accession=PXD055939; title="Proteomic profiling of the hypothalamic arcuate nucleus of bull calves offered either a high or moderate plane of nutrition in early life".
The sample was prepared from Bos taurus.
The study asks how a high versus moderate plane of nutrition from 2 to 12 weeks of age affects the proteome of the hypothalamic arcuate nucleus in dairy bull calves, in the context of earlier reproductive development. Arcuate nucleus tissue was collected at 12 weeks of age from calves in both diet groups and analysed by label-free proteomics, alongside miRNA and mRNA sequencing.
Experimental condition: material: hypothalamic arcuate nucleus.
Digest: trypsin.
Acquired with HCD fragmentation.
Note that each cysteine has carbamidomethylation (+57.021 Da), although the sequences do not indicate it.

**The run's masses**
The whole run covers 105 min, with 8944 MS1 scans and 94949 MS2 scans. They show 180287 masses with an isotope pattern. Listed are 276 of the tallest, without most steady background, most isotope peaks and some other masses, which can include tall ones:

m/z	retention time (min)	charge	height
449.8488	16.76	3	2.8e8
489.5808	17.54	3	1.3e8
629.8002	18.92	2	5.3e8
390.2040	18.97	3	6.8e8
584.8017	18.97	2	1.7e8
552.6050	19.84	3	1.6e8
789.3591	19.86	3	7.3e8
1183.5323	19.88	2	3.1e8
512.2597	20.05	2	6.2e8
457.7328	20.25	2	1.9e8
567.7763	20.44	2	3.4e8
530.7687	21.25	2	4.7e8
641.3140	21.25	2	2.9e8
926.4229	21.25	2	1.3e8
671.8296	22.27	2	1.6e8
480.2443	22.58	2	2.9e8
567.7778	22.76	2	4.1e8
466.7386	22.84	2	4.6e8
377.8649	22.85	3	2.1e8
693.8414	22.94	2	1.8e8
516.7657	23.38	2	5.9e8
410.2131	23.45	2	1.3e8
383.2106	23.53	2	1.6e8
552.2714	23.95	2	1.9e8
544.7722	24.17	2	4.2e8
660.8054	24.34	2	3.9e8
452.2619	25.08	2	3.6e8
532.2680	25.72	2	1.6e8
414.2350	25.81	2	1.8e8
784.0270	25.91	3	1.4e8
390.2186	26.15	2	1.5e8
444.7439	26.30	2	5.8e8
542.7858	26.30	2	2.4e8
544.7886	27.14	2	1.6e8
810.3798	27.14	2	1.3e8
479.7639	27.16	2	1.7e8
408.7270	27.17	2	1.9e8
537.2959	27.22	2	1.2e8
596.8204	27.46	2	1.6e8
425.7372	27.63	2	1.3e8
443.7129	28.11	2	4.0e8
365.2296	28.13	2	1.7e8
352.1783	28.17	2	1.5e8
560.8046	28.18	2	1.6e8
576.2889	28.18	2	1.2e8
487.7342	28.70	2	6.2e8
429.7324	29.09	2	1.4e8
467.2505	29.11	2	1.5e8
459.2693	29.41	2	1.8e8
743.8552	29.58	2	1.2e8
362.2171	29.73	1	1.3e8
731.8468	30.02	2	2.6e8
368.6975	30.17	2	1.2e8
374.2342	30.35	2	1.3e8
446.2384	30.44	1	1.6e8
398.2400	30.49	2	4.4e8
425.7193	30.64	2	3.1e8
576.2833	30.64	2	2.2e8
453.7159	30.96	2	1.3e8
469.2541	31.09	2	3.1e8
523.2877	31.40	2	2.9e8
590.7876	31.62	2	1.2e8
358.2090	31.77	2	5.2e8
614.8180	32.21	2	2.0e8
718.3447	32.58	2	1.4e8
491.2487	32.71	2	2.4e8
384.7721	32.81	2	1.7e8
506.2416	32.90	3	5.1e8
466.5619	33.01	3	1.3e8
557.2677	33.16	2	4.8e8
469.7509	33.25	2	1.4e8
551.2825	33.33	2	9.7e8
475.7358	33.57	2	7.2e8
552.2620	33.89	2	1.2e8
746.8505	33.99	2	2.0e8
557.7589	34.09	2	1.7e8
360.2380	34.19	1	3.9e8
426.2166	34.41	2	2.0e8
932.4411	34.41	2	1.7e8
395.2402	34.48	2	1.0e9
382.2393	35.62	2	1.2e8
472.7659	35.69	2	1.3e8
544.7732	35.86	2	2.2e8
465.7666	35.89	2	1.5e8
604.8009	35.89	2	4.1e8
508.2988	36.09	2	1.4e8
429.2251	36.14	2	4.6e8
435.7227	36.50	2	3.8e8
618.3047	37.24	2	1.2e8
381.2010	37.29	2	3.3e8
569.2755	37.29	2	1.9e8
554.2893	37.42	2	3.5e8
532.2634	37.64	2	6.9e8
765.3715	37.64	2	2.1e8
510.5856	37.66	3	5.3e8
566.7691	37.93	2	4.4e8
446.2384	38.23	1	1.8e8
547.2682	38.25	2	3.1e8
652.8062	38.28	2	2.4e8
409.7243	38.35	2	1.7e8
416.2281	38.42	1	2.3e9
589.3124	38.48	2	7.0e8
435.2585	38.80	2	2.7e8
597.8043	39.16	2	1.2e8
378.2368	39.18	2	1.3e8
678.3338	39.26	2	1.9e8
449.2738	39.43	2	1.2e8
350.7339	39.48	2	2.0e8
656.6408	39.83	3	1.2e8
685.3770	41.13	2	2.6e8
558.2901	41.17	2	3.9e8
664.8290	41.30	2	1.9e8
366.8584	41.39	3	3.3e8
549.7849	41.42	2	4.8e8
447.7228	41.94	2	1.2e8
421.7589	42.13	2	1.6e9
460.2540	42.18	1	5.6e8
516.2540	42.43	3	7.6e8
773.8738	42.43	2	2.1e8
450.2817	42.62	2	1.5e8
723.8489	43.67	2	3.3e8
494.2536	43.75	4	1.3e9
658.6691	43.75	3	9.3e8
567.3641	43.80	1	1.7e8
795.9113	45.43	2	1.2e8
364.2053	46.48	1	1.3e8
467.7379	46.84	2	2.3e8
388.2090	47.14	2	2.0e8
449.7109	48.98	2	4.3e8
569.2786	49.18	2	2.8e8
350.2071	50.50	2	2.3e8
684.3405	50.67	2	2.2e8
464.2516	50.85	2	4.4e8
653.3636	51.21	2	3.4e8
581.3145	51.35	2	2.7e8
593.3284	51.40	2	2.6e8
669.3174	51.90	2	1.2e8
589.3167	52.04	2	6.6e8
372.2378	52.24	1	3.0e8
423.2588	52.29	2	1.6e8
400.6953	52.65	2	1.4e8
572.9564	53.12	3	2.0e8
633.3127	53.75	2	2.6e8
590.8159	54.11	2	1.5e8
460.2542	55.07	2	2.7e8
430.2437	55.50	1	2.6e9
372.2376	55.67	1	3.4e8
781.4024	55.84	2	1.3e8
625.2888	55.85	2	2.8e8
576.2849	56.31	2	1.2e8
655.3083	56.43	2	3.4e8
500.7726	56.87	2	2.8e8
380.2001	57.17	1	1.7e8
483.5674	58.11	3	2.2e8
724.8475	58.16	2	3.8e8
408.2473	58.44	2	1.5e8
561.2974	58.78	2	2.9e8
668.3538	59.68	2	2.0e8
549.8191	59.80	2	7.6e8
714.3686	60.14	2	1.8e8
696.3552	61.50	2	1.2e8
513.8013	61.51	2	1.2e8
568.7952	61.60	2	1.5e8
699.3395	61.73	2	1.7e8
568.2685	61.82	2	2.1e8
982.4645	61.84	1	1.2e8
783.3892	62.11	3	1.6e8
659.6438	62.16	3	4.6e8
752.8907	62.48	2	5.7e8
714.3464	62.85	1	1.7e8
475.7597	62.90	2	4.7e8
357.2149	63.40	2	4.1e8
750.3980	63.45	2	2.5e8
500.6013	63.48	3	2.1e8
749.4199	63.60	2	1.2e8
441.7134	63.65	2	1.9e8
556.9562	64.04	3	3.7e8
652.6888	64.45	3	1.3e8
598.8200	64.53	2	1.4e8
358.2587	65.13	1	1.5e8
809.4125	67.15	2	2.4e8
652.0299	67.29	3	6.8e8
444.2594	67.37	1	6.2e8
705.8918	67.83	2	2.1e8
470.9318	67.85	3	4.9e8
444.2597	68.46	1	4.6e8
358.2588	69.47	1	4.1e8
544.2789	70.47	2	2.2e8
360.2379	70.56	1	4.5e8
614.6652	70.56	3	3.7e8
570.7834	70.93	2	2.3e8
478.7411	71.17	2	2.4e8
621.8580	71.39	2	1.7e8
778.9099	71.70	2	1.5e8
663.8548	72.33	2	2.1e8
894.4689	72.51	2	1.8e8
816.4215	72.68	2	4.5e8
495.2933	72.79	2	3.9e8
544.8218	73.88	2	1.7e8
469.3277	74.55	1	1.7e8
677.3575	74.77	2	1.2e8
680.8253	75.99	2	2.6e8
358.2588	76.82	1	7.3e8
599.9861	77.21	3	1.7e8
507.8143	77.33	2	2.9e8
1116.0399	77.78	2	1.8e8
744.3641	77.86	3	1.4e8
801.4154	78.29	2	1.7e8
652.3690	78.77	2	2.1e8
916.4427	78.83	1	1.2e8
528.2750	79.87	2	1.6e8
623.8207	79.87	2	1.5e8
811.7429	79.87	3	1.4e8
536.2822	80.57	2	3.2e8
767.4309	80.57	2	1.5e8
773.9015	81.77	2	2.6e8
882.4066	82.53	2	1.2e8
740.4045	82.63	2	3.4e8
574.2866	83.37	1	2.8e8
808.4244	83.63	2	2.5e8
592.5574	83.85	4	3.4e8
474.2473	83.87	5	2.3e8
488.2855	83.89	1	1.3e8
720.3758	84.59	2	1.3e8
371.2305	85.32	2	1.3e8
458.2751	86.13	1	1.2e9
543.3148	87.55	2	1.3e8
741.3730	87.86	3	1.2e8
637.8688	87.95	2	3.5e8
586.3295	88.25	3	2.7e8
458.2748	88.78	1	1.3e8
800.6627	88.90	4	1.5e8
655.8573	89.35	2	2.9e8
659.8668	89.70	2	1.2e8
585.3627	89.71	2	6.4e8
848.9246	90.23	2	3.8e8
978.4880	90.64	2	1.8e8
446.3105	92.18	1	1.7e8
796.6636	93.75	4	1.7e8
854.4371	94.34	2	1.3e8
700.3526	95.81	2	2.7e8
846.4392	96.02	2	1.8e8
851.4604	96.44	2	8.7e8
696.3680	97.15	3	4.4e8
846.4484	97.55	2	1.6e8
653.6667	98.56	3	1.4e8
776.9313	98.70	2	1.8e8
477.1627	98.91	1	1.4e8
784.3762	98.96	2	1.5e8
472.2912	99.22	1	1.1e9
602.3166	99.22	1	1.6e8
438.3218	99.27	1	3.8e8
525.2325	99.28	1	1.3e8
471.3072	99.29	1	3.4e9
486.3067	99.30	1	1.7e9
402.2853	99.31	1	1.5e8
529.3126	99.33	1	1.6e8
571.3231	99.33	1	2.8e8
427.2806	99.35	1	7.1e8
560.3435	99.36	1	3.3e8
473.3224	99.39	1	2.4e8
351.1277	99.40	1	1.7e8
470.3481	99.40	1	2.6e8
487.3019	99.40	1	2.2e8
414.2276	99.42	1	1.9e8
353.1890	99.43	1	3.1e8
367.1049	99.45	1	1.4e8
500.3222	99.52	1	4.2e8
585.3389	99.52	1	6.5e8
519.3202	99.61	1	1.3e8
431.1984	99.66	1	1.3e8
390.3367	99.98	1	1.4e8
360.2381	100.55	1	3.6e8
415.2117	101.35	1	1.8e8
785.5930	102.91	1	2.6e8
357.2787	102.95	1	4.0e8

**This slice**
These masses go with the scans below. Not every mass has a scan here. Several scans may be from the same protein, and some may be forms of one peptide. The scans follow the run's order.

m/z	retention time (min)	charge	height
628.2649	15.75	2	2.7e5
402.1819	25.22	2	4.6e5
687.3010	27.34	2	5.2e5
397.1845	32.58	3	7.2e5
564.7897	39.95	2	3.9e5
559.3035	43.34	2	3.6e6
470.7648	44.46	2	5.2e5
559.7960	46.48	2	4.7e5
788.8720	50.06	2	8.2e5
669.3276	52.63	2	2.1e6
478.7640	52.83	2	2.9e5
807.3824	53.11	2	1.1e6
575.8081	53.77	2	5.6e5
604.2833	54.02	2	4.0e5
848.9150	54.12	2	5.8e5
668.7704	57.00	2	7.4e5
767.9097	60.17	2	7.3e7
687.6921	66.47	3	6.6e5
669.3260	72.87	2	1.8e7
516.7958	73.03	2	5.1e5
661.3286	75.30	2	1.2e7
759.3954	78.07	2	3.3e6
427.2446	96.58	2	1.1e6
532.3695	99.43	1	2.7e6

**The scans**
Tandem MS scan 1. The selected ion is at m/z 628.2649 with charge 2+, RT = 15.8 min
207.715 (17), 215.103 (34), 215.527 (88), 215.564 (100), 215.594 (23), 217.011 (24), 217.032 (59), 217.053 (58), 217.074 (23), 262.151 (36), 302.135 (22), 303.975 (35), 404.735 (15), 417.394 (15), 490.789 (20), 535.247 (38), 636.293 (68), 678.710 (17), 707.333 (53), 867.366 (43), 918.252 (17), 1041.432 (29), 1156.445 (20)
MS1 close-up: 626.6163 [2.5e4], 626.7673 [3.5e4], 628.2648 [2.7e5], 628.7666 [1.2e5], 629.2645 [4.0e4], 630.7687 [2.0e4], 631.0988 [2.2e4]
Explained peaks:
| m/z | ion |
|---|---|
| 262.151 | y2 +SR |
| 535.247 | y5 +SAD |
| 636.293 | y6 +T |
| 707.333 | y7 +A |
| 867.366 | y8 +C |
| 1041.432 | y10 +SS |
| 1156.445 | y11 +D |
| 215.103 | b2 +VD |
| 302.135 | b3 +S |
Best hit: VDSSCATSADSR, probability 0.99
Protein: Vinexin (SORBS3, A0A3Q1M0U3)

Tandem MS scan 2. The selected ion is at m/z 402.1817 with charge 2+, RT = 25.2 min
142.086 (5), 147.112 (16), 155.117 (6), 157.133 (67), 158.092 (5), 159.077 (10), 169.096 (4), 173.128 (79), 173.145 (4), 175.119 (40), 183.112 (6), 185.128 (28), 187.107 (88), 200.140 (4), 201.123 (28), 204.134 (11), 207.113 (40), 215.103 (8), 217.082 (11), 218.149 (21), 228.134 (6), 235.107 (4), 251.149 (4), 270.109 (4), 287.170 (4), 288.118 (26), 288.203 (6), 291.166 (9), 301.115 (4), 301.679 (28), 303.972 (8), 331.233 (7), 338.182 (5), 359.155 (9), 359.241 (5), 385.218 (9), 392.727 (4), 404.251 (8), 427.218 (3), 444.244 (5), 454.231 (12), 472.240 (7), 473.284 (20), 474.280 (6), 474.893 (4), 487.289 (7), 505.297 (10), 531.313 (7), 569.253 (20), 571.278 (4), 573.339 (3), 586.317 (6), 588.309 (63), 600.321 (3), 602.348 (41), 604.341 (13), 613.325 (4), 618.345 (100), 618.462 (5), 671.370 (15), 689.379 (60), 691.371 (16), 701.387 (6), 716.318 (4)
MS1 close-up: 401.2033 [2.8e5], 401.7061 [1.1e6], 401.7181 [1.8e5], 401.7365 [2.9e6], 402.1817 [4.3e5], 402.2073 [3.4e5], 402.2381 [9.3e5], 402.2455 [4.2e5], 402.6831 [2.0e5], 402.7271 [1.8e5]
Explained peaks:
| m/z | ion |
|---|---|
| 147.112 | y1 +K |
| 204.134 | y2 +G |
| 291.166 | y3 +S |
| 454.231 | y4 +Y |
| 569.253 | y5 +D |
| 716.318 | y6 +F |
| 235.107 | b2 +SF |
| 187.107 | y2-NH3 |
| 207.113 | a2 |
Best hit: SFDYSGK, probability 0.99
Protein: 4'-phosphopantetheine phosphatase (PANK4, F1MLD0)

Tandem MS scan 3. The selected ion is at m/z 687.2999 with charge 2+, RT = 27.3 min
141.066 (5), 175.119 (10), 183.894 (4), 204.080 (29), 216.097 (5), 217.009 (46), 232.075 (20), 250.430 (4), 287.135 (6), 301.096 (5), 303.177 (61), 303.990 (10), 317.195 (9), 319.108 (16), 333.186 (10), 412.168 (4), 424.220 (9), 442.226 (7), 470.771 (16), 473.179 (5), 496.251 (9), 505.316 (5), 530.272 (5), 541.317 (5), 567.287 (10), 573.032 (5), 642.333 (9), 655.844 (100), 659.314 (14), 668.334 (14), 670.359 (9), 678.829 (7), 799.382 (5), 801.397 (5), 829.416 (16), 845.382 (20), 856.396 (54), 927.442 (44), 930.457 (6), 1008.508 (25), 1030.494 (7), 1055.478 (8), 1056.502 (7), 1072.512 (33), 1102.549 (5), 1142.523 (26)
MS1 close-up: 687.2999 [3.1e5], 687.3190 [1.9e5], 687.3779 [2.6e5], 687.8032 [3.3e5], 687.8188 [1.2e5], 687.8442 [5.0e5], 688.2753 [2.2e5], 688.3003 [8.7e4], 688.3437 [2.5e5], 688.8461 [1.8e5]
Explained peaks:
| m/z | ion |
|---|---|
| 175.119 | y1 +R |
| 333.186 | y3 +GT |
| 496.251 | y4 +Y |
| 567.287 | y5 +A |
| 668.334 | y6 +T |
| 799.382 | y7 +M |
| 856.396 | y8 +G |
| 927.442 | y9 +A |
| 1055.478 | y10 +Q |
| 1142.523 | y11 +S |
| 232.075 | b2 +CA |
| 319.108 | b3 +S |
| 301.096 | b3-H2O |
| 204.080 | a2 |
| 287.135 | internal ASQ |
Best hit: CASQAGMTAYGTR, probability 0.99
Protein: Calponin-3 (CNN3, Q32L92)

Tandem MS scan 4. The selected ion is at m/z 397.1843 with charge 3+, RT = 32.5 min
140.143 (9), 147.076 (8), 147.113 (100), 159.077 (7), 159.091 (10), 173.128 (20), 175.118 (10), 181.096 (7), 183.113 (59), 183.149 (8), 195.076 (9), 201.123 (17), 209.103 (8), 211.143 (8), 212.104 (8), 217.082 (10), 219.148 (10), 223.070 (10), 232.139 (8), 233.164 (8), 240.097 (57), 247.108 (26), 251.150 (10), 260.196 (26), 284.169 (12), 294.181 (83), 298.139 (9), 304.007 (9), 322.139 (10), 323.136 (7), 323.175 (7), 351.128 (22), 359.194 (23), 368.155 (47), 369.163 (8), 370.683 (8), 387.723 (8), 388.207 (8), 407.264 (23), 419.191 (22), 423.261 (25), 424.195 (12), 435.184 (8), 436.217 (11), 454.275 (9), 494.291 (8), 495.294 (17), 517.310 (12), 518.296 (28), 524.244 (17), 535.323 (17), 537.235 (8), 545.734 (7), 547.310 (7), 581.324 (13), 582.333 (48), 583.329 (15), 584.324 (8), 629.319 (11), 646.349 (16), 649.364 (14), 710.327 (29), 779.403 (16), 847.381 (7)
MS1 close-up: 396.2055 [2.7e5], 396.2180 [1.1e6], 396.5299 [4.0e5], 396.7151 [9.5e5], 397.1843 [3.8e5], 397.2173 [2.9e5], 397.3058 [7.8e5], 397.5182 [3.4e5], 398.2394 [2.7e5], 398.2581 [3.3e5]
Explained peaks:
| m/z | ion |
|---|---|
| 175.118 | y1 +R |
| 232.139 | y2 +G |
| 181.096 | y3^2 +E |
| 524.244 | y4 +Y |
| 710.327 | y5 +W |
| 847.381 | y6 +H |
| 424.195 | y6^2 |
| 545.734 | y8^2 +NE |
| 159.091 | W immonium |
Best hit: VNEHWYEGR, probability 0.90
Protein: Vinexin (SORBS3, A0A3Q1M0U3)

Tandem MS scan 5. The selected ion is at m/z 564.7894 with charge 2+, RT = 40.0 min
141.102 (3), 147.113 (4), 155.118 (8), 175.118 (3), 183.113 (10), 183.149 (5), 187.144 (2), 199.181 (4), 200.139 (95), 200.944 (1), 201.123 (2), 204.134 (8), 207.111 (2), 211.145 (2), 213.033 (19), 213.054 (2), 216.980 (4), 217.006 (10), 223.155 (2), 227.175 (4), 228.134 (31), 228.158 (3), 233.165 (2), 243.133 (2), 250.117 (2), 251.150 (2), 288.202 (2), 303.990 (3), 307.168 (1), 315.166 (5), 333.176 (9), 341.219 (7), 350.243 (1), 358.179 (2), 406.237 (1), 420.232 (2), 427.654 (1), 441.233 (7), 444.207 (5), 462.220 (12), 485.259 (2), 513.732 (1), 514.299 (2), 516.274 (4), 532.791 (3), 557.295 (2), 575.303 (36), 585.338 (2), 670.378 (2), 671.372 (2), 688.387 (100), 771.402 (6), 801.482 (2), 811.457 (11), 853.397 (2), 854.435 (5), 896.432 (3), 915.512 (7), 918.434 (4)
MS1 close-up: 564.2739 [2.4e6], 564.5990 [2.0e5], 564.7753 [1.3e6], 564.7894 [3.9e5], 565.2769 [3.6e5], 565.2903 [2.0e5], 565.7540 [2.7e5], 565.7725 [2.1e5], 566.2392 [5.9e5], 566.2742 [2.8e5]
Explained peaks:
| m/z | ion |
|---|---|
| 175.118 | y1 +R |
| 288.202 | y2 +L |
| 514.299 | y4 +PE |
| 585.338 | y5 +A |
| 771.402 | y7 +GE |
| 918.434 | y8 +M[+15.9949] |
| 211.145 | b2 +PL |
| 358.179 | b3 +M[+15.9949] |
| 854.435 | y8-CH4SO |
| 183.149 | a2 |
| 532.791 | precursor-CH4SO^2 |
Best hit: PLM[+15.9949]GEAPELR, probability 0.75
Protein: Sarcosine dehydrogenase (SARDH, E1BB28), if the peptide is right

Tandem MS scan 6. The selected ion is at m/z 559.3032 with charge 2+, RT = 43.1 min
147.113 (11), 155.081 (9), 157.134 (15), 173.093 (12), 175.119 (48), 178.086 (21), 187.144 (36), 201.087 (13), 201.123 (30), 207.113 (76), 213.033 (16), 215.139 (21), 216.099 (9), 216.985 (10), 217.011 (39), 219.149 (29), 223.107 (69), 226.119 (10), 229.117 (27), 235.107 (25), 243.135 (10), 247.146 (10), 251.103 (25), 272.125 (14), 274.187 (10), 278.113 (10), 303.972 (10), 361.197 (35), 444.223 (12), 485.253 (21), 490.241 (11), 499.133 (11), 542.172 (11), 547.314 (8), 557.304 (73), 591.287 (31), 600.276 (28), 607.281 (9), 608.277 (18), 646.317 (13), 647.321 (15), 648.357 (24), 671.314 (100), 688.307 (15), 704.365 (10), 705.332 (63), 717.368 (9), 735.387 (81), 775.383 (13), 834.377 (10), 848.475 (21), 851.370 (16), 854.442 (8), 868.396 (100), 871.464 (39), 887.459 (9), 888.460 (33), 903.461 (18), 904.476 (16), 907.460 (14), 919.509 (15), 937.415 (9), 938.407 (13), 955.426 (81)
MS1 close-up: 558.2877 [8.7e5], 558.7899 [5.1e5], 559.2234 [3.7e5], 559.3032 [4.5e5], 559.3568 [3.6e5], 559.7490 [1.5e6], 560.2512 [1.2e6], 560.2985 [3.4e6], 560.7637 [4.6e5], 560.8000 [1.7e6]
Explained peaks:
| m/z | ion |
|---|---|
| 175.119 | y1 +R |
| 274.187 | y2 +V |
| 557.304 | y5 +PGE |
| 871.464 | y8 +NTV |
| 247.146 | b2 +FV |
| 854.442 | y8-NH3 |
| 444.223 | b4-H2O |
| 219.149 | a2 |
Best hit: FVNTVPGEVR, probability 0.90
Protein: Ketimine reductase mu-crystallin (CRYM, Q2KHX6)
Likely interfering peptide: EAALSTALSEK, charge 2, m/z 560.30; its peaks: y1 147.113, b2 201.087, b3 272.125, y6 648.357, y7 735.387, y8 848.475, y9 919.509

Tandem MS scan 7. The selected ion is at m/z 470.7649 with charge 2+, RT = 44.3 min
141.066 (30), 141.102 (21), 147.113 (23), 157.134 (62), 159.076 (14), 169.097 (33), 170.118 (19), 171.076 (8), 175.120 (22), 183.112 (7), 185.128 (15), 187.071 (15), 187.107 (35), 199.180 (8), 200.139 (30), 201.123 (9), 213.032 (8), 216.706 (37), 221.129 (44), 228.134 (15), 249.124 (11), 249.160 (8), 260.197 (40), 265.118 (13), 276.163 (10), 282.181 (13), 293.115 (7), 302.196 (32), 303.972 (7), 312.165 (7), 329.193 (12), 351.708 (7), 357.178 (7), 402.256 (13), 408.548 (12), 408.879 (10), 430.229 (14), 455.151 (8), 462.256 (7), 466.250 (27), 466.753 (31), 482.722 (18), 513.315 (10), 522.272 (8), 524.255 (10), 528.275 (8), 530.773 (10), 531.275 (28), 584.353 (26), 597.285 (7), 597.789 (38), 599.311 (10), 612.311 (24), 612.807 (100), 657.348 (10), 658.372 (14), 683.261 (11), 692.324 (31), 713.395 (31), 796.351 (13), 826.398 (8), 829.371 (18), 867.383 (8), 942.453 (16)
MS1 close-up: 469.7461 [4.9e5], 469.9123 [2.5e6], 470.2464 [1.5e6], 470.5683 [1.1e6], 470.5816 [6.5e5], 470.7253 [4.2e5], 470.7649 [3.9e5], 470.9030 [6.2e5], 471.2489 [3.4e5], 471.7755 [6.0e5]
Explained peaks:
| m/z | ion |
|---|---|
| 175.120 | y1 +R |
| 329.193 | y3 +PG |
| 513.315 | y5 +AL |
| 584.353 | y6 +A |
| 713.395 | y7 +E |
| 228.134 | b2 +NL |
| 357.178 | b3 +E |
| 312.165 | y3-NH3 |
| 200.139 | a2 |
| 462.256 | precursor-NH3^2 |
Best hit: NLEAALPGR, probability 0.90
Protein: Mortality factor 4-like protein 2 (MORF4L2, A6H7C1)

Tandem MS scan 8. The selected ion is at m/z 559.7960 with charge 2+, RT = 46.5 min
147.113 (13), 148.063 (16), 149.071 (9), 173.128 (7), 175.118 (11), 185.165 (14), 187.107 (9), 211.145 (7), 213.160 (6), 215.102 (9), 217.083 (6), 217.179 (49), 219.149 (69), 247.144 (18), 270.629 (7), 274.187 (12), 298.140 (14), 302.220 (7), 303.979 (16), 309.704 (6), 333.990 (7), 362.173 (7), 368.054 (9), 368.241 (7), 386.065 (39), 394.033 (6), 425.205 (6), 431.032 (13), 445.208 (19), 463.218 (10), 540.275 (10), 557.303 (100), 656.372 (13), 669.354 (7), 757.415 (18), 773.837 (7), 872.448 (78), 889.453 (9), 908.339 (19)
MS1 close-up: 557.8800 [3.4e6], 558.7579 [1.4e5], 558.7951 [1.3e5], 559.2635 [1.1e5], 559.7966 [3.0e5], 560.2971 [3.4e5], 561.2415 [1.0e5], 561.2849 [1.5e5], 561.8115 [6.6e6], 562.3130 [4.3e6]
Against scan 6, this peptide measures about 0.99 Da heavier. The peaks in common include that scan's b2, y1, y2 and y5. Moved by the same mass: that scan's y8 to 872.448.
Explained peaks:
| m/z | ion |
|---|---|
| 175.118 | y1 +R |
| 274.187 | y2 +V |
| 557.303 | y5 +PGE |
| 656.372 | y6 +V |
| 757.415 | y7 +T |
| 872.448 | y8 +N[+0.9840] |
| 247.144 | b2 +FV |
| 362.173 | b3 +N[+0.9840] |
| 463.218 | b4 +T |
| 540.275 | y5-NH3 |
| 445.208 | b4-H2O |
| 219.149 | a2 |
| 187.107 | internal VN[+0.9840]-CO |
| 215.102 | internal VN[+0.9840] |
| 217.083 | internal N[+0.9840]T |
Best hit: FVN[+0.9840]TVPGEVR, probability 0.99
Protein: Ketimine reductase mu-crystallin (CRYM, Q2KHX6)

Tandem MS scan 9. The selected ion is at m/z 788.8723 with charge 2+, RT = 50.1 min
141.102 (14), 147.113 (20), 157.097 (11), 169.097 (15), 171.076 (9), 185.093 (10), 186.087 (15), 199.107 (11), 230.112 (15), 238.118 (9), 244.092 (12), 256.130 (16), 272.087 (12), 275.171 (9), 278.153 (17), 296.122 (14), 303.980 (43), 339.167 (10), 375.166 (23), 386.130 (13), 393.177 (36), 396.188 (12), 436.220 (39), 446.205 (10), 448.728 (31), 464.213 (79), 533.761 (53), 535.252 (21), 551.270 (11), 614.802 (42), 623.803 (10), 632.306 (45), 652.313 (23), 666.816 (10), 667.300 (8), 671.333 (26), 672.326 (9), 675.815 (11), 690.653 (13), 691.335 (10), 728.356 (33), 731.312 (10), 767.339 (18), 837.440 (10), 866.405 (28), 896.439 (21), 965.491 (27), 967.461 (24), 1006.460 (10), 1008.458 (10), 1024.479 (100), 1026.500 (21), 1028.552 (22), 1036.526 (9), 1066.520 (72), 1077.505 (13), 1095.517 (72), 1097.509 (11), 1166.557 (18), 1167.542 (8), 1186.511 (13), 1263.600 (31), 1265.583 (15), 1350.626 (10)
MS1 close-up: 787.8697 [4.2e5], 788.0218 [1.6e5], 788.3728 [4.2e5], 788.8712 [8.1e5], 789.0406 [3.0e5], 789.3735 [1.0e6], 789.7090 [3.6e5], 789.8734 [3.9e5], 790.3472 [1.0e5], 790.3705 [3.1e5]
Explained peaks:
| m/z | ion |
|---|---|
| 147.113 | y1 +K |
| 278.153 | y2 +M |
| 551.270 | y4 +CI |
| 652.313 | y5 +T |
| 767.339 | y6 +D |
| 866.405 | y7 +V |
| 967.461 | y8 +T |
| 1024.479 | y9 +G |
| 1095.517 | y10 +A |
| 1166.557 | y11 +A |
| 1263.600 | y12 +P |
| 632.306 | y12^2 |
| 1350.626 | y13 +S |
| 675.815 | y13^2 |
| 1186.511 | b12 |
| 1006.460 | y9-H2O |
| 1077.505 | y10-H2O |
| 623.803 | y12-NH3^2 |
| 666.816 | y13-H2O^2 |
| 667.300 | y13-NH3^2 |
| 296.122 | b3-H2O |
| 393.177 | b4-H2O |
| 464.213 | b5-H2O |
| 535.252 | b6-H2O |
| 1008.458 | b11-H2O |
| 199.107 | a2 |
| 141.102 | internal PA-CO |
| 157.097 | internal PS-CO |
| 169.097 | internal PA |
| 185.093 | internal PS |
| 230.112 | internal AGT |
| 238.118 | internal SPA-H2O |
| 256.130 | internal SPA |
| 375.166 | internal TCI |
Best hit: EPSPAAGTVDTCIMK, probability 0.99
Protein: G-protein coupled receptor 37-like 1 (GPR37L1, Q17QD8)

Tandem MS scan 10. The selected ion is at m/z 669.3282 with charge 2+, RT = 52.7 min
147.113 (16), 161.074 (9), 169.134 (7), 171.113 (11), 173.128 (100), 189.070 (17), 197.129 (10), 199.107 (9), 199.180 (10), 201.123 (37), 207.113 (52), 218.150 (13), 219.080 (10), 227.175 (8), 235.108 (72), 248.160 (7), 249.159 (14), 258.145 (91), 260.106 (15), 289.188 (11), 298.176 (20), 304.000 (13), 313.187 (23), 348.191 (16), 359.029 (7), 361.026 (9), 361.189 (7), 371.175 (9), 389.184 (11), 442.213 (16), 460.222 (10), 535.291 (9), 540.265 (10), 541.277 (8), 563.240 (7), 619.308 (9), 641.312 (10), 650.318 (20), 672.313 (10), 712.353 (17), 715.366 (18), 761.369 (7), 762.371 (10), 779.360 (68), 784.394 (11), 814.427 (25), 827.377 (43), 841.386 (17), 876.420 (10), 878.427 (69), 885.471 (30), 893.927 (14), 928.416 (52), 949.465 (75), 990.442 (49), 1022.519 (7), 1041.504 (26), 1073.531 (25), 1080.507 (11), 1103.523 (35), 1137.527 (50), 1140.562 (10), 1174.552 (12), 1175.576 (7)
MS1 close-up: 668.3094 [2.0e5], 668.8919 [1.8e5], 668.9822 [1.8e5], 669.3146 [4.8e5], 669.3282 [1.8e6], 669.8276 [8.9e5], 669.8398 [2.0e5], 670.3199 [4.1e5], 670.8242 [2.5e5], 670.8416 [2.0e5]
Explained peaks:
| m/z | ion |
|---|---|
| 147.113 | y1 +K |
| 218.150 | y2 +A |
| 289.188 | y3 +A |
| 535.291 | y5 +M[+15.9949]V |
| 650.318 | y6 +D |
| 779.360 | y7 +E |
| 878.427 | y8 +V |
| 949.465 | y9 +A |
| 1080.507 | y10 +M |
| 1137.527 | y11 +G |
| 201.123 | b2 +SL |
| 258.145 | b3 +G |
| 389.184 | b4 +M |
| 460.222 | b5 +A |
| 715.366 | y7-CH4SO |
| 814.427 | y8-CH4SO |
| 885.471 | y9-CH4SO |
| 1073.531 | y11-CH4SO |
| 371.175 | b4-H2O |
| 442.213 | b5-H2O |
| 541.277 | b6-H2O |
| 173.128 | a2 |
| 361.189 | a4 |
| 161.074 | internal GM-CO |
| 171.113 | internal LG |
| 189.070 | internal GM |
| 260.106 | internal GMA |
Best hit: SLGMAVEDM[+15.9949]VAAK, probability 0.99
Protein: Ketimine reductase mu-crystallin (CRYM, Q2KHX6)
Likely interfering peptide: YALYDATYETK, charge 2, m/z 669.31; its peaks: b2 235.108, y2 248.160, b3 348.191, y4 540.265, y5 641.312, y6 712.353, y7 827.377, y8 990.442, y9 1103.523

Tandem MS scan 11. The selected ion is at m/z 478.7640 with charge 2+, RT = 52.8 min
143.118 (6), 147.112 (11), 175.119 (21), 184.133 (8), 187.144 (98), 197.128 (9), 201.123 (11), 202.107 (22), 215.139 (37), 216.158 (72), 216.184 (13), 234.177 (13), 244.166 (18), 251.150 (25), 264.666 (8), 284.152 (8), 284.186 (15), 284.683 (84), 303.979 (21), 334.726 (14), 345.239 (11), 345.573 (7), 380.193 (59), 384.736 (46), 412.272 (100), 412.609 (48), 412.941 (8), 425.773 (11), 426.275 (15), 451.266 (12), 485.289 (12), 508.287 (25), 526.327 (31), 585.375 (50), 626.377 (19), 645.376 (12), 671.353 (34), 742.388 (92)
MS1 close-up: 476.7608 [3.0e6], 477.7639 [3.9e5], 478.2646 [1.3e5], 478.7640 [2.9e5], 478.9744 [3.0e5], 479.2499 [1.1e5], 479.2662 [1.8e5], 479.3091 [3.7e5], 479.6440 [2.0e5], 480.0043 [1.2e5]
Explained peaks:
| m/z | ion |
|---|---|
| 175.119 | y1 +R |
| 451.266 | y3 +YI |
| 508.287 | y4 +G |
| 671.353 | y5 +Y |
| 742.388 | y6 +A |
| 215.139 | b2 +TL |
| 197.128 | b2-H2O |
| 187.144 | a2 |
Best hit: TLAYGYIR, probability 0.99
Protein: Sarcosine dehydrogenase (SARDH, E1BB28)

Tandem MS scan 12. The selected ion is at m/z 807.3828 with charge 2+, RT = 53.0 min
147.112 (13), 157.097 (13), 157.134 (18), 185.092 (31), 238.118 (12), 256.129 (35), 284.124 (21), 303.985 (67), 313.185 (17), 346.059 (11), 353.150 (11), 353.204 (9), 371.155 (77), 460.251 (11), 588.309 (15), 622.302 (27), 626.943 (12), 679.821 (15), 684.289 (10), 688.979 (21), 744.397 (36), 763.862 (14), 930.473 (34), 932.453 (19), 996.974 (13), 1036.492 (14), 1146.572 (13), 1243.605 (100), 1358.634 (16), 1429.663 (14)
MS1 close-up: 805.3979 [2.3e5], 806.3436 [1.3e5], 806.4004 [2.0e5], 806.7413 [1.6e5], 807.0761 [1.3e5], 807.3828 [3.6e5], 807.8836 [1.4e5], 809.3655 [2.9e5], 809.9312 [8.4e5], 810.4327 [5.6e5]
Explained peaks:
| m/z | ion |
|---|---|
| 460.251 | y4 |
| 588.309 | y5 +Q |
| 744.397 | y7 +GV |
| 930.473 | y8 +W |
| 1146.572 | y10 +TD |
| 1243.605 | y11 +P |
| 622.302 | y11^2 |
| 1358.634 | y12 +D |
| 679.821 | y12^2 |
| 1429.663 | y13 +A |
| 763.862 | y14^2 +P |
| 185.092 | b2 +SP |
| 256.129 | b3 +A |
| 371.155 | b4 +D |
| 684.289 | b7 +PTD |
| 238.118 | b3-H2O |
| 353.150 | b4-H2O |
| 157.097 | a2 |
| 284.124 | internal PAD |
Best hit: SPADPTDWGVQTSPR, probability 0.99
Protein: Vinexin (SORBS3, A0A3Q1M0U3)

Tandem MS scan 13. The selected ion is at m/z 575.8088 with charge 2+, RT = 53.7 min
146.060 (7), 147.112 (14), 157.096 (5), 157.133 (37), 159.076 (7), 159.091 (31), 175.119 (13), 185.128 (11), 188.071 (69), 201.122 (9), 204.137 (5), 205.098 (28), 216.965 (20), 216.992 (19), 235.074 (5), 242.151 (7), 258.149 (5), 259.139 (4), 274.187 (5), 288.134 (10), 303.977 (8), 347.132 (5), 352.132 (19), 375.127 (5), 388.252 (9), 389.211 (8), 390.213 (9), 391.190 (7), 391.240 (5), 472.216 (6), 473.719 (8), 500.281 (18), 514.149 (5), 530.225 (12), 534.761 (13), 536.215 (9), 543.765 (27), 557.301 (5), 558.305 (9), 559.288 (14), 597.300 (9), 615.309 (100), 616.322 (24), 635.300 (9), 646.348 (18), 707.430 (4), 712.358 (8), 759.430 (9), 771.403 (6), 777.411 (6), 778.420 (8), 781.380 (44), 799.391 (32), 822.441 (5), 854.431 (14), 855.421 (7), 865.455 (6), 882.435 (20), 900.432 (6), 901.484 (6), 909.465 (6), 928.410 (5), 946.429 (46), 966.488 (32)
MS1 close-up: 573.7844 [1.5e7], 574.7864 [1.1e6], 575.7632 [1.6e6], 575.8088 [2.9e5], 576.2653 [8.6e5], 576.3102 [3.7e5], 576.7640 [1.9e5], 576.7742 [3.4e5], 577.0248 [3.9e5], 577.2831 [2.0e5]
Explained peaks:
| m/z | ion |
|---|---|
| 147.112 | y1 +K |
| 388.252 | y3 +LQ |
| 822.441 | y7 |
| 909.465 | y8 +S |
| 966.488 | y9 +G |
| 185.128 | b2 +AL |
| 242.151 | b3 +G |
| 258.149 | y2-NH3 |
| 157.133 | a2 |
Best hit: ALGSDTAFLQK, probability 0.90
Protein: Sulfhydryl oxidase (QSOX2, E1BBS6)
Likely interfering peptide: TRLEDPSM[+15.9949]W, charge 2, m/z 575.76; its peaks: y1 205.098, y2 352.132, b4 500.281, y4 536.215, b5 615.309, b6 712.358, b7 799.391, b8 946.429

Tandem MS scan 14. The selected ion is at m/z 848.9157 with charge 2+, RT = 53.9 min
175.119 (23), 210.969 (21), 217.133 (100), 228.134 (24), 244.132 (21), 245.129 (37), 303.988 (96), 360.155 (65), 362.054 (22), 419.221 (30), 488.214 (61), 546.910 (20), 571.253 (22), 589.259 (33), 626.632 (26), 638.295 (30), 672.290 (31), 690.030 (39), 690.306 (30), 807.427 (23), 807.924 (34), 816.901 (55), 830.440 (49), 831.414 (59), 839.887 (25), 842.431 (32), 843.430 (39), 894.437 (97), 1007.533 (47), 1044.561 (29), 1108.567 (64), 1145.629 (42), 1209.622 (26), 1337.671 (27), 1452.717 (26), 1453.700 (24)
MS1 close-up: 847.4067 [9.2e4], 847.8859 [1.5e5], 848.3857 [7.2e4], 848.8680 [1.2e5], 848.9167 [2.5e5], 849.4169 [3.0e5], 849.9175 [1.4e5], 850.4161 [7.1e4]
Explained peaks:
| m/z | ion |
|---|---|
| 419.221 | y4 |
| 894.437 | y8 |
| 1007.533 | y9 +I |
| 1108.567 | y10 +T |
| 1209.622 | y11 +T |
| 1337.671 | y12 +Q |
| 1452.717 | y13 +D |
| 245.129 | b2 +PF |
| 360.155 | b3 +D |
| 488.214 | b4 +Q |
| 589.259 | b5 +T |
| 690.306 | b6 +T |
| 244.132 | y2-NH3 |
| 830.440 | y8-CH4SO |
| 1044.561 | y10-CH4SO |
| 571.253 | b5-H2O |
| 672.290 | b6-H2O |
| 217.133 | a2 |
Best hit: PFDQTTISLQM[+15.9949]GTNK, probability 0.99
Protein: Calponin-3 (CNN3, Q32L92)

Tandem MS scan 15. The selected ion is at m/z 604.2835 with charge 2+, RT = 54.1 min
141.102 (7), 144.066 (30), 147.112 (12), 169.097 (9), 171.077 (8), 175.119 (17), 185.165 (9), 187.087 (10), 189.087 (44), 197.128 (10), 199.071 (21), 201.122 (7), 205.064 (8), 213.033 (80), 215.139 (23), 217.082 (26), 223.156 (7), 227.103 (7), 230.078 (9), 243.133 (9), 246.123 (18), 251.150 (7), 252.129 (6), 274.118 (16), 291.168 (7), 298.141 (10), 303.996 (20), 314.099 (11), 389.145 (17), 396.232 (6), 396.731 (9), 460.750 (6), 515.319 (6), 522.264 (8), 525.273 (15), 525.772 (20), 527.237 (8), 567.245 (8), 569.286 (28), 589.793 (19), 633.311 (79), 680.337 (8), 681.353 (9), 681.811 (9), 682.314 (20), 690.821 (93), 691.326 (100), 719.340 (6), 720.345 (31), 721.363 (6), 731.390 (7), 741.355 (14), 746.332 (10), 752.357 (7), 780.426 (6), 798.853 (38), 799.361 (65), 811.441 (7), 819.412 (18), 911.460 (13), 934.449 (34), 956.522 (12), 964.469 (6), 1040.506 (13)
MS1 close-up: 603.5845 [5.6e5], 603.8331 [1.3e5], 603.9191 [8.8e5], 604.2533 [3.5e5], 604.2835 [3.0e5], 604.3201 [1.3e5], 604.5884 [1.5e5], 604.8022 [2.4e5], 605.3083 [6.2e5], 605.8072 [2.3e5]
Explained peaks:
| m/z | ion |
|---|---|
| 175.119 | y1 +R |
| 633.311 | y5 |
| 720.345 | y6 +S |
| 819.412 | y7 +V |
| 934.449 | y8 +D |
| 274.118 | b2 +SW |
| 389.145 | b3 +D |
| 246.123 | a2 |
Best hit: SWDVSEESLR, probability 0.99
Protein: Vinexin (SORBS3, A0A3Q1M0U3)
Likely interfering peptide: APEMVNLYSGK, charge 2, m/z 604.80; its peaks: y1 147.112, b2 169.097, y3 291.168, b3 298.141, y6 681.353, y7 780.426, y8 911.460, y9 1040.506

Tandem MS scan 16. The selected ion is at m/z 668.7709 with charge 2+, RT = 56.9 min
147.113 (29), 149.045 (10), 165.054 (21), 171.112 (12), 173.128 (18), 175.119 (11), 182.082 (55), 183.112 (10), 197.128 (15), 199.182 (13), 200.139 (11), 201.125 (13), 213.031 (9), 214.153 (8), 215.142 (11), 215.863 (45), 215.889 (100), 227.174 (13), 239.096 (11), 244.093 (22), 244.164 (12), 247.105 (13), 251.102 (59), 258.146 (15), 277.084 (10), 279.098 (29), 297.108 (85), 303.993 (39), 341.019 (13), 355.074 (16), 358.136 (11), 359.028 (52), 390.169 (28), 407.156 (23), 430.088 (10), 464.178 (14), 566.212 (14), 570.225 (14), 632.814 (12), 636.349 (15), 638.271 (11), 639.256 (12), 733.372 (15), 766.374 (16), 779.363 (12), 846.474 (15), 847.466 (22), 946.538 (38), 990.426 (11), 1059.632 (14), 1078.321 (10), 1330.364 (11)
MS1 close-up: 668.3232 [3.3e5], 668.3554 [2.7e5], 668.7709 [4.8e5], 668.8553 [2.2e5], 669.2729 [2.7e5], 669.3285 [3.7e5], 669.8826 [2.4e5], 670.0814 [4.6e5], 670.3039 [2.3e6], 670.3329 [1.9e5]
Explained peaks:
| m/z | ion |
|---|---|
| 182.082 | y1 +Y |
| 297.108 | y2 +D |
| 279.098 | b2 +DY |
| 407.156 | b3 +Q |
| 570.225 | b4 +Y |
| 251.102 | a2 |
| 358.136 | internal GDQG |
| 464.178 | internal QYGD |
Best hit: DYQYGDQGIDY, probability 0.99
Protein: Calponin-3 (CNN3, Q32L92)

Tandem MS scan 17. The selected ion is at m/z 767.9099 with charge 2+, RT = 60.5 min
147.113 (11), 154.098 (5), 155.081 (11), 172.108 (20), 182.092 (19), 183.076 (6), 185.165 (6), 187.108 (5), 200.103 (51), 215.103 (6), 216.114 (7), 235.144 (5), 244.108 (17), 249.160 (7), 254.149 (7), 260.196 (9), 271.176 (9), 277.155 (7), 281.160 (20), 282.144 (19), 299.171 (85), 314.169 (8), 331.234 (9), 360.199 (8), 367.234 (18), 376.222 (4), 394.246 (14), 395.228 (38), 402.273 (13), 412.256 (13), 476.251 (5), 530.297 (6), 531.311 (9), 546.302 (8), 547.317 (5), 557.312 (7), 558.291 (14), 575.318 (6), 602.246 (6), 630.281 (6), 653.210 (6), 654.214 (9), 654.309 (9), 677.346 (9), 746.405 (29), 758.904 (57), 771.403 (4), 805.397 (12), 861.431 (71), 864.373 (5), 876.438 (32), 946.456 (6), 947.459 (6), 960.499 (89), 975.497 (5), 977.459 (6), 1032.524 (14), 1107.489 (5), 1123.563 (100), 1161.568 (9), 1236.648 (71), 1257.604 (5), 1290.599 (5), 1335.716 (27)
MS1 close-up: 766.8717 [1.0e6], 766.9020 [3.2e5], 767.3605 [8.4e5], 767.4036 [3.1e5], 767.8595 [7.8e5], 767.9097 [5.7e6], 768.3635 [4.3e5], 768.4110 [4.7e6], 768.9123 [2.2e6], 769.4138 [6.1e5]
Explained peaks:
| m/z | ion |
|---|---|
| 147.113 | y1 +K |
| 260.196 | y2 +L |
| 331.234 | y3 +A |
| 402.273 | y4 +A |
| 531.311 | y5 +E |
| 746.405 | y7 +SQ |
| 861.431 | y8 +D |
| 960.499 | y9 +V |
| 1123.563 | y10 +Y |
| 1236.648 | y11 +L |
| 1335.716 | y12 +V |
| 200.103 | b2 +QA |
| 299.171 | b3 +V |
| 412.256 | b4 +L |
| 575.318 | b5 +Y |
| 876.438 | b8 +VDS |
| 182.092 | b2-H2O |
| 183.076 | b2-NH3 |
| 281.160 | b3-H2O |
| 282.144 | b3-NH3 |
| 394.246 | b4-H2O |
| 395.228 | b4-NH3 |
| 557.312 | b5-H2O |
| 558.291 | b5-NH3 |
| 771.403 | b7-H2O |
| 1257.604 | b12-H2O |
| 172.108 | a2 |
| 271.176 | a3 |
| 758.904 | precursor-H2O^2 |
| 187.108 | internal VD-CO |
| 215.103 | internal VD |
| 249.160 | internal LY-CO |
| 277.155 | internal LY |
| 376.222 | internal VLY |
Best hit: QAVLYVDSQEAALK, probability 0.99
Protein: Ketimine reductase mu-crystallin (CRYM, Q2KHX6)

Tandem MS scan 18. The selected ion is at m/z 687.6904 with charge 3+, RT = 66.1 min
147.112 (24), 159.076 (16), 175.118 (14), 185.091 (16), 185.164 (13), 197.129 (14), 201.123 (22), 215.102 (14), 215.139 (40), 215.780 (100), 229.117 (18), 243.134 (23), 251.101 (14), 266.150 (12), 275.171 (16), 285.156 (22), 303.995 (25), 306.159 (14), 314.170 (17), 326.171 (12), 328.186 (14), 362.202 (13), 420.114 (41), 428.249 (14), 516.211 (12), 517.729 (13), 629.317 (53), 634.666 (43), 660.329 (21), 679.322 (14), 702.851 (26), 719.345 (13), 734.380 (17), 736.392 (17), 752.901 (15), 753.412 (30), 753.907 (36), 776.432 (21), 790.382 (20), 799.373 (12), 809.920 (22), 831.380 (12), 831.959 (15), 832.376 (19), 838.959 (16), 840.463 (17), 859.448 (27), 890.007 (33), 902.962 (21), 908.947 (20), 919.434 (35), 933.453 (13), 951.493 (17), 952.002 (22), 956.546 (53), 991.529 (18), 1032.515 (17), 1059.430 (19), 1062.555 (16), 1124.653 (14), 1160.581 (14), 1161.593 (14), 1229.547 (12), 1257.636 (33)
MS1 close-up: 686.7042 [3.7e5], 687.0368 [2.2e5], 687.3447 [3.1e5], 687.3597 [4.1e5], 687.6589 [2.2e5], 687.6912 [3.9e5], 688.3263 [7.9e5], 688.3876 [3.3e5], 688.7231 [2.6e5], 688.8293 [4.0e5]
Explained peaks: -
Best hit: no confident match

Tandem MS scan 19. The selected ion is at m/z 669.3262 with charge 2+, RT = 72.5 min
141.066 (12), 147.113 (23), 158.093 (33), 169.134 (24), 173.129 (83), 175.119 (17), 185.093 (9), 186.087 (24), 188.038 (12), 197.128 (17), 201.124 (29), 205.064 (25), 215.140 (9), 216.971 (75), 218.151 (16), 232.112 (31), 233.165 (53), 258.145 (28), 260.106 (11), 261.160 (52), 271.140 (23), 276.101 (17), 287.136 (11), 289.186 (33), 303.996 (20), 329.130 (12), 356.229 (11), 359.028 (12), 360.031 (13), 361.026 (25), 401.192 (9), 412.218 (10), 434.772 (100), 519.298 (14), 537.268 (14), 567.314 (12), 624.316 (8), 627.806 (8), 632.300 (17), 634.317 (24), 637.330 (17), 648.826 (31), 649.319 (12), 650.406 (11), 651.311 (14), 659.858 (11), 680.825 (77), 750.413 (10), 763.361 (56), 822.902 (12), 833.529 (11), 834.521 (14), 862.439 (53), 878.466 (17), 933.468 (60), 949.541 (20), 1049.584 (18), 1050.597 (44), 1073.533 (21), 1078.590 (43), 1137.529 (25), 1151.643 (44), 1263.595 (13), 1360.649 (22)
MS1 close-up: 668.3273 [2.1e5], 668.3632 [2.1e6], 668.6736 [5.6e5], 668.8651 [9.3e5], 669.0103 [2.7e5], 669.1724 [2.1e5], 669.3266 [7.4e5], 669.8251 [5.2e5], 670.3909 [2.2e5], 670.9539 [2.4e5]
The same precursor as scan 10, but 20 min later. A modification may sit on another residue here, which would move the fragments between the two sites. Shared peaks include scan 10's b2, b3, y1, y2, y3 and y11.
Explained peaks:
| m/z | ion |
|---|---|
| 147.113 | y1 +K |
| 218.151 | y2 +A |
| 289.186 | y3 +A |
| 519.298 | y5 +MV |
| 634.317 | y6 +D |
| 763.361 | y7 +E |
| 862.439 | y8 +V |
| 933.468 | y9 +A |
| 1137.529 | y11 +GM[+15.9949] |
| 201.124 | b2 +SL |
| 258.145 | b3 +G |
| 1073.533 | y11-CH4SO |
| 412.218 | b5-CH4SO |
| 173.129 | a2 |
| 637.330 | precursor-CH4SO^2 |
| 276.101 | internal GM[+15.9949]A |
Best hit: SLGM[+15.9949]AVEDMVAAK, probability 0.99
Protein: Ketimine reductase mu-crystallin (CRYM, Q2KHX6)

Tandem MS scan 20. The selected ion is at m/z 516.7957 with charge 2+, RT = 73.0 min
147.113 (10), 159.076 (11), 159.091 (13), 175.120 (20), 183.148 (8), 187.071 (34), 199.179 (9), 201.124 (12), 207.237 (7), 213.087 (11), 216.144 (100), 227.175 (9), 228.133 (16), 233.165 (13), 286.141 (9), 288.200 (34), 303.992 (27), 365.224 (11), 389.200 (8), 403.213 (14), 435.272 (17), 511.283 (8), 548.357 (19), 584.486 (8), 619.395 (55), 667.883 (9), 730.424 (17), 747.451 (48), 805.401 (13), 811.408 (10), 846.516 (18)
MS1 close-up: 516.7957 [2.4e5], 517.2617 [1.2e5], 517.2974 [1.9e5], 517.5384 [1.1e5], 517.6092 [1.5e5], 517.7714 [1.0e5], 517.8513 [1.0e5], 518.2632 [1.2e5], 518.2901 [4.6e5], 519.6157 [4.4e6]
Explained peaks:
| m/z | ion |
|---|---|
| 175.120 | y1 +R |
| 288.200 | y2 +L |
| 435.272 | y3 +F |
| 548.357 | y4 +L |
| 619.395 | y5 +A |
| 747.451 | y6 +Q |
| 846.516 | y7 +V |
| 187.071 | b2 +GE |
| 286.141 | b3 +V |
| 730.424 | y6-NH3 |
| 159.076 | a2 |
| 228.133 | internal VQ |
Best hit: GEVQALFLR, probability 0.99
Protein: 4'-phosphopantetheine phosphatase (PANK4, F1MLD0)

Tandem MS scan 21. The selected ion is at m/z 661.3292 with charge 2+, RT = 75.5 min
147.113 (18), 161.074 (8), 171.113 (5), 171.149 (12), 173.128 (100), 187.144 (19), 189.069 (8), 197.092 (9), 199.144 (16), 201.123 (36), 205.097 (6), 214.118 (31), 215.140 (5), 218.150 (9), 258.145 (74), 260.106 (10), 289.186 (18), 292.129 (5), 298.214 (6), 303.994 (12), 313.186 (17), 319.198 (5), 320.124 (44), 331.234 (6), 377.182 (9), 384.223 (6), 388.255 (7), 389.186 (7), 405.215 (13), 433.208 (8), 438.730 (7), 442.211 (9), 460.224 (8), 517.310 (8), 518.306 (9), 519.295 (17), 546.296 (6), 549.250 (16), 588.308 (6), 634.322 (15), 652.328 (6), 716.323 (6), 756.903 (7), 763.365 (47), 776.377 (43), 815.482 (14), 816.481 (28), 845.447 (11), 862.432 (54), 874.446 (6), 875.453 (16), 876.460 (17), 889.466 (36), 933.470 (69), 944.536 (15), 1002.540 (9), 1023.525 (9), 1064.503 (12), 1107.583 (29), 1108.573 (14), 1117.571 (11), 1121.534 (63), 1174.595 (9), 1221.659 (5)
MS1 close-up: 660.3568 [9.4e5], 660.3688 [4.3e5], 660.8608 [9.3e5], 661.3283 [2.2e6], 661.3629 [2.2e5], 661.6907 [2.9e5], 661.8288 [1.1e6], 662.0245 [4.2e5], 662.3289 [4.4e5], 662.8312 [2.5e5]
Relative to scan 19, this peptide measures about 15.99 Da lighter. Shared peaks include scan 19's y1, y2, y3, y5, y6, y7, y8 and y9. Moved by the same mass: that scan's y11 to 1121.534.
Explained peaks:
| m/z | ion |
|---|---|
| 147.113 | y1 +K |
| 218.150 | y2 +A |
| 289.186 | y3 +A |
| 388.255 | y4 +V |
| 519.295 | y5 +M |
| 634.322 | y6 +D |
| 763.365 | y7 +E |
| 862.432 | y8 +V |
| 933.470 | y9 +A |
| 1064.503 | y10 +M |
| 1121.534 | y11 +G |
| 201.123 | b2 +SL |
| 258.145 | b3 +G |
| 389.186 | b4 +M |
| 460.224 | b5 +A |
| 442.211 | b5-H2O |
| 173.128 | a2 |
| 652.328 | precursor-H2O^2 |
| 161.074 | internal GM-CO |
| 171.113 | internal LG |
| 189.069 | internal GM |
| 260.106 | internal GMA |
Best hit: SLGMAVEDMVAAK, probability 0.99
Protein: Ketimine reductase mu-crystallin (CRYM, Q2KHX6)
Likely interfering peptide: VNYQANIWALK, charge 2, m/z 660.36; its peaks: b2 214.118, y3 331.234, b3 377.182, y4 517.310, y7 815.482

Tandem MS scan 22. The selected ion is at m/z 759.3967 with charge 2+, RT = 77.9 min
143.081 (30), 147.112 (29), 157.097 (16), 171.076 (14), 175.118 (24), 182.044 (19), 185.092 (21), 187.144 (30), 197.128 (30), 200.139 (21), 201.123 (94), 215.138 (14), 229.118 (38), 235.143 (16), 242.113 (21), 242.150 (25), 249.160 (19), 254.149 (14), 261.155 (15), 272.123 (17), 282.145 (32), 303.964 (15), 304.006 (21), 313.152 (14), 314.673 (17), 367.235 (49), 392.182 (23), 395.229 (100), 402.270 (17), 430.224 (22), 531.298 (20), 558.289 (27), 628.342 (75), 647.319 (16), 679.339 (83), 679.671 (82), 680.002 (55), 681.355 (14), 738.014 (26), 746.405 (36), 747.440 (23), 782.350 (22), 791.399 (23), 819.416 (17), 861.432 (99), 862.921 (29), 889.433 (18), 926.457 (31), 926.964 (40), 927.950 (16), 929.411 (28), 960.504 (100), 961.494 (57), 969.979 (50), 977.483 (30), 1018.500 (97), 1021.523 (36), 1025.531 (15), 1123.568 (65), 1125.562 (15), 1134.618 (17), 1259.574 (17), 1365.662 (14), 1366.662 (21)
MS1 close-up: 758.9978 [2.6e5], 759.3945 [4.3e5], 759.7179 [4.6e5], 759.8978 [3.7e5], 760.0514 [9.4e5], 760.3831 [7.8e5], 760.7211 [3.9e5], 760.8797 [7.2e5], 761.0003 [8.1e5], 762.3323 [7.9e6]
Relative to scan 17, this peptide measures about 17.03 Da lighter. Shared peaks include that scan's y1, y4, y7, y8, y9 and y10. Moved by the same mass: that scan's b3 to 282.145, b4 to 395.229, b5 to 558.289.
Explained peaks:
| m/z | ion |
|---|---|
| 147.112 | y1 +K |
| 402.270 | y4 +AAL |
| 746.405 | y7 +SQE |
| 861.432 | y8 +D |
| 960.504 | y9 +V |
| 1123.568 | y10 +Y |
| 282.145 | b3 +[-17.0265]-QAV |
| 395.229 | b4 +L |
| 558.289 | b5 +Y |
| 254.149 | a3 |
| 367.235 | a4 |
| 272.123 | internal EAA |
Best hit: [-17.0265]-QAVLYVDSQEAALK, probability 0.98
Protein: Ketimine reductase mu-crystallin (CRYM, Q2KHX6)

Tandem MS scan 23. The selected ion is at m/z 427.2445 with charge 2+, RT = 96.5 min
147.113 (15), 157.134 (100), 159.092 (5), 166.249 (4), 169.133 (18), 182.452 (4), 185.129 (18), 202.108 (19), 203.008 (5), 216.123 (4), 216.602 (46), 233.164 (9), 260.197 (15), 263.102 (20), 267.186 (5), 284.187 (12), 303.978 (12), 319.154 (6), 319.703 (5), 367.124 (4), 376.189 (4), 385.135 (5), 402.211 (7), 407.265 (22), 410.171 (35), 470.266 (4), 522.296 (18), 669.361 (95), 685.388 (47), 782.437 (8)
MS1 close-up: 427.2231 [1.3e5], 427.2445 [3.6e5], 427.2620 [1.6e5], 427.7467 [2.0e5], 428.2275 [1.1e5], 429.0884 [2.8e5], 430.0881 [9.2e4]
Explained peaks:
| m/z | ion |
|---|---|
| 147.113 | y1 +K |
| 260.197 | y2 +L |
| 407.265 | y3 +F |
| 522.296 | y4 +D |
| 669.361 | y5 +F |
| 782.437 | y6 +L |
| 185.129 | b2 +AL |
| 157.134 | a2 |
| 263.102 | internal FD |
| 376.189 | internal LFD |
| 410.171 | internal FDF |
Best hit: ALFDFLK, probability 0.99
Protein: Voltage-dependent L-type calcium channel subunit beta-1 (CACNB1, Q9MZL7) (or a close relative)

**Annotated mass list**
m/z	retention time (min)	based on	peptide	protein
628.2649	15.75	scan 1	VDSSCATSADSR	SORBS3
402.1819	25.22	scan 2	SFDYSGK	PANK4
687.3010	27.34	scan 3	CASQAGMTAYGTR	CNN3
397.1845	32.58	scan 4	VNEHWYEGR	SORBS3
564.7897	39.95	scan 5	PLM[+15.9949]GEAPELR (uncertain)	SARDH, if the peptide is right
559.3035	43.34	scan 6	FVNTVPGEVR	CRYM
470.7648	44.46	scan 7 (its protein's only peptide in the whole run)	NLEAALPGR	MORF4L2 (rests on one peptide)
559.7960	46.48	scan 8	FVN[+0.9840]TVPGEVR	CRYM
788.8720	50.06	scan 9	EPSPAAGTVDTCIMK	GPR37L1
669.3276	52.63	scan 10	SLGMAVEDM[+15.9949]VAAK	CRYM
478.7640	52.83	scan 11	TLAYGYIR	SARDH
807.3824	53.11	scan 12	SPADPTDWGVQTSPR	SORBS3
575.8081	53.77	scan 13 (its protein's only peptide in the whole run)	ALGSDTAFLQK	QSOX2 (rests on one peptide)
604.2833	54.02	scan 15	SWDVSEESLR	SORBS3
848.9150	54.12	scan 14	PFDQTTISLQM[+15.9949]GTNK	CNN3
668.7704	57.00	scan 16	DYQYGDQGIDY	CNN3
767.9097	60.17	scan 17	QAVLYVDSQEAALK	CRYM
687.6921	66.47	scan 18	no label	-
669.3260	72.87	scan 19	SLGM[+15.9949]AVEDMVAAK	CRYM
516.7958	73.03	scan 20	GEVQALFLR	PANK4
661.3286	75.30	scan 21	SLGMAVEDMVAAK	CRYM
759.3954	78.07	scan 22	[-17.0265]-QAVLYVDSQEAALK	CRYM
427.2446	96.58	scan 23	ALFDFLK	CACNB1 (or a close relative)
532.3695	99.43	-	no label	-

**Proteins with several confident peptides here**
- Scans 1, 4, 12 and 15: 4 peptides of Vinexin (SORBS3, A0A3Q1M0U3). These scans cover residues 205-216, 238-247, 526-534 and 589-603 of its 866 residues.
- Scans 2 and 20: 2 peptides of 4'-phosphopantetheine phosphatase (PANK4, F1MLD0). These scans cover residues 63-69 and 346-354 of its 816 residues.
- Scans 3, 14 and 16: 3 peptides of Calponin-3 (CNN3, Q32L92). These scans cover residues 173-185, 198-212 and 319-329 of its 329 residues.
- Scans 6, 8, 10, 17, 19, 21 and 22: 3 peptides of Ketimine reductase mu-crystallin (CRYM, Q2KHX6). These scans cover residues 177-186, 243-256 and 292-304 of its 314 residues.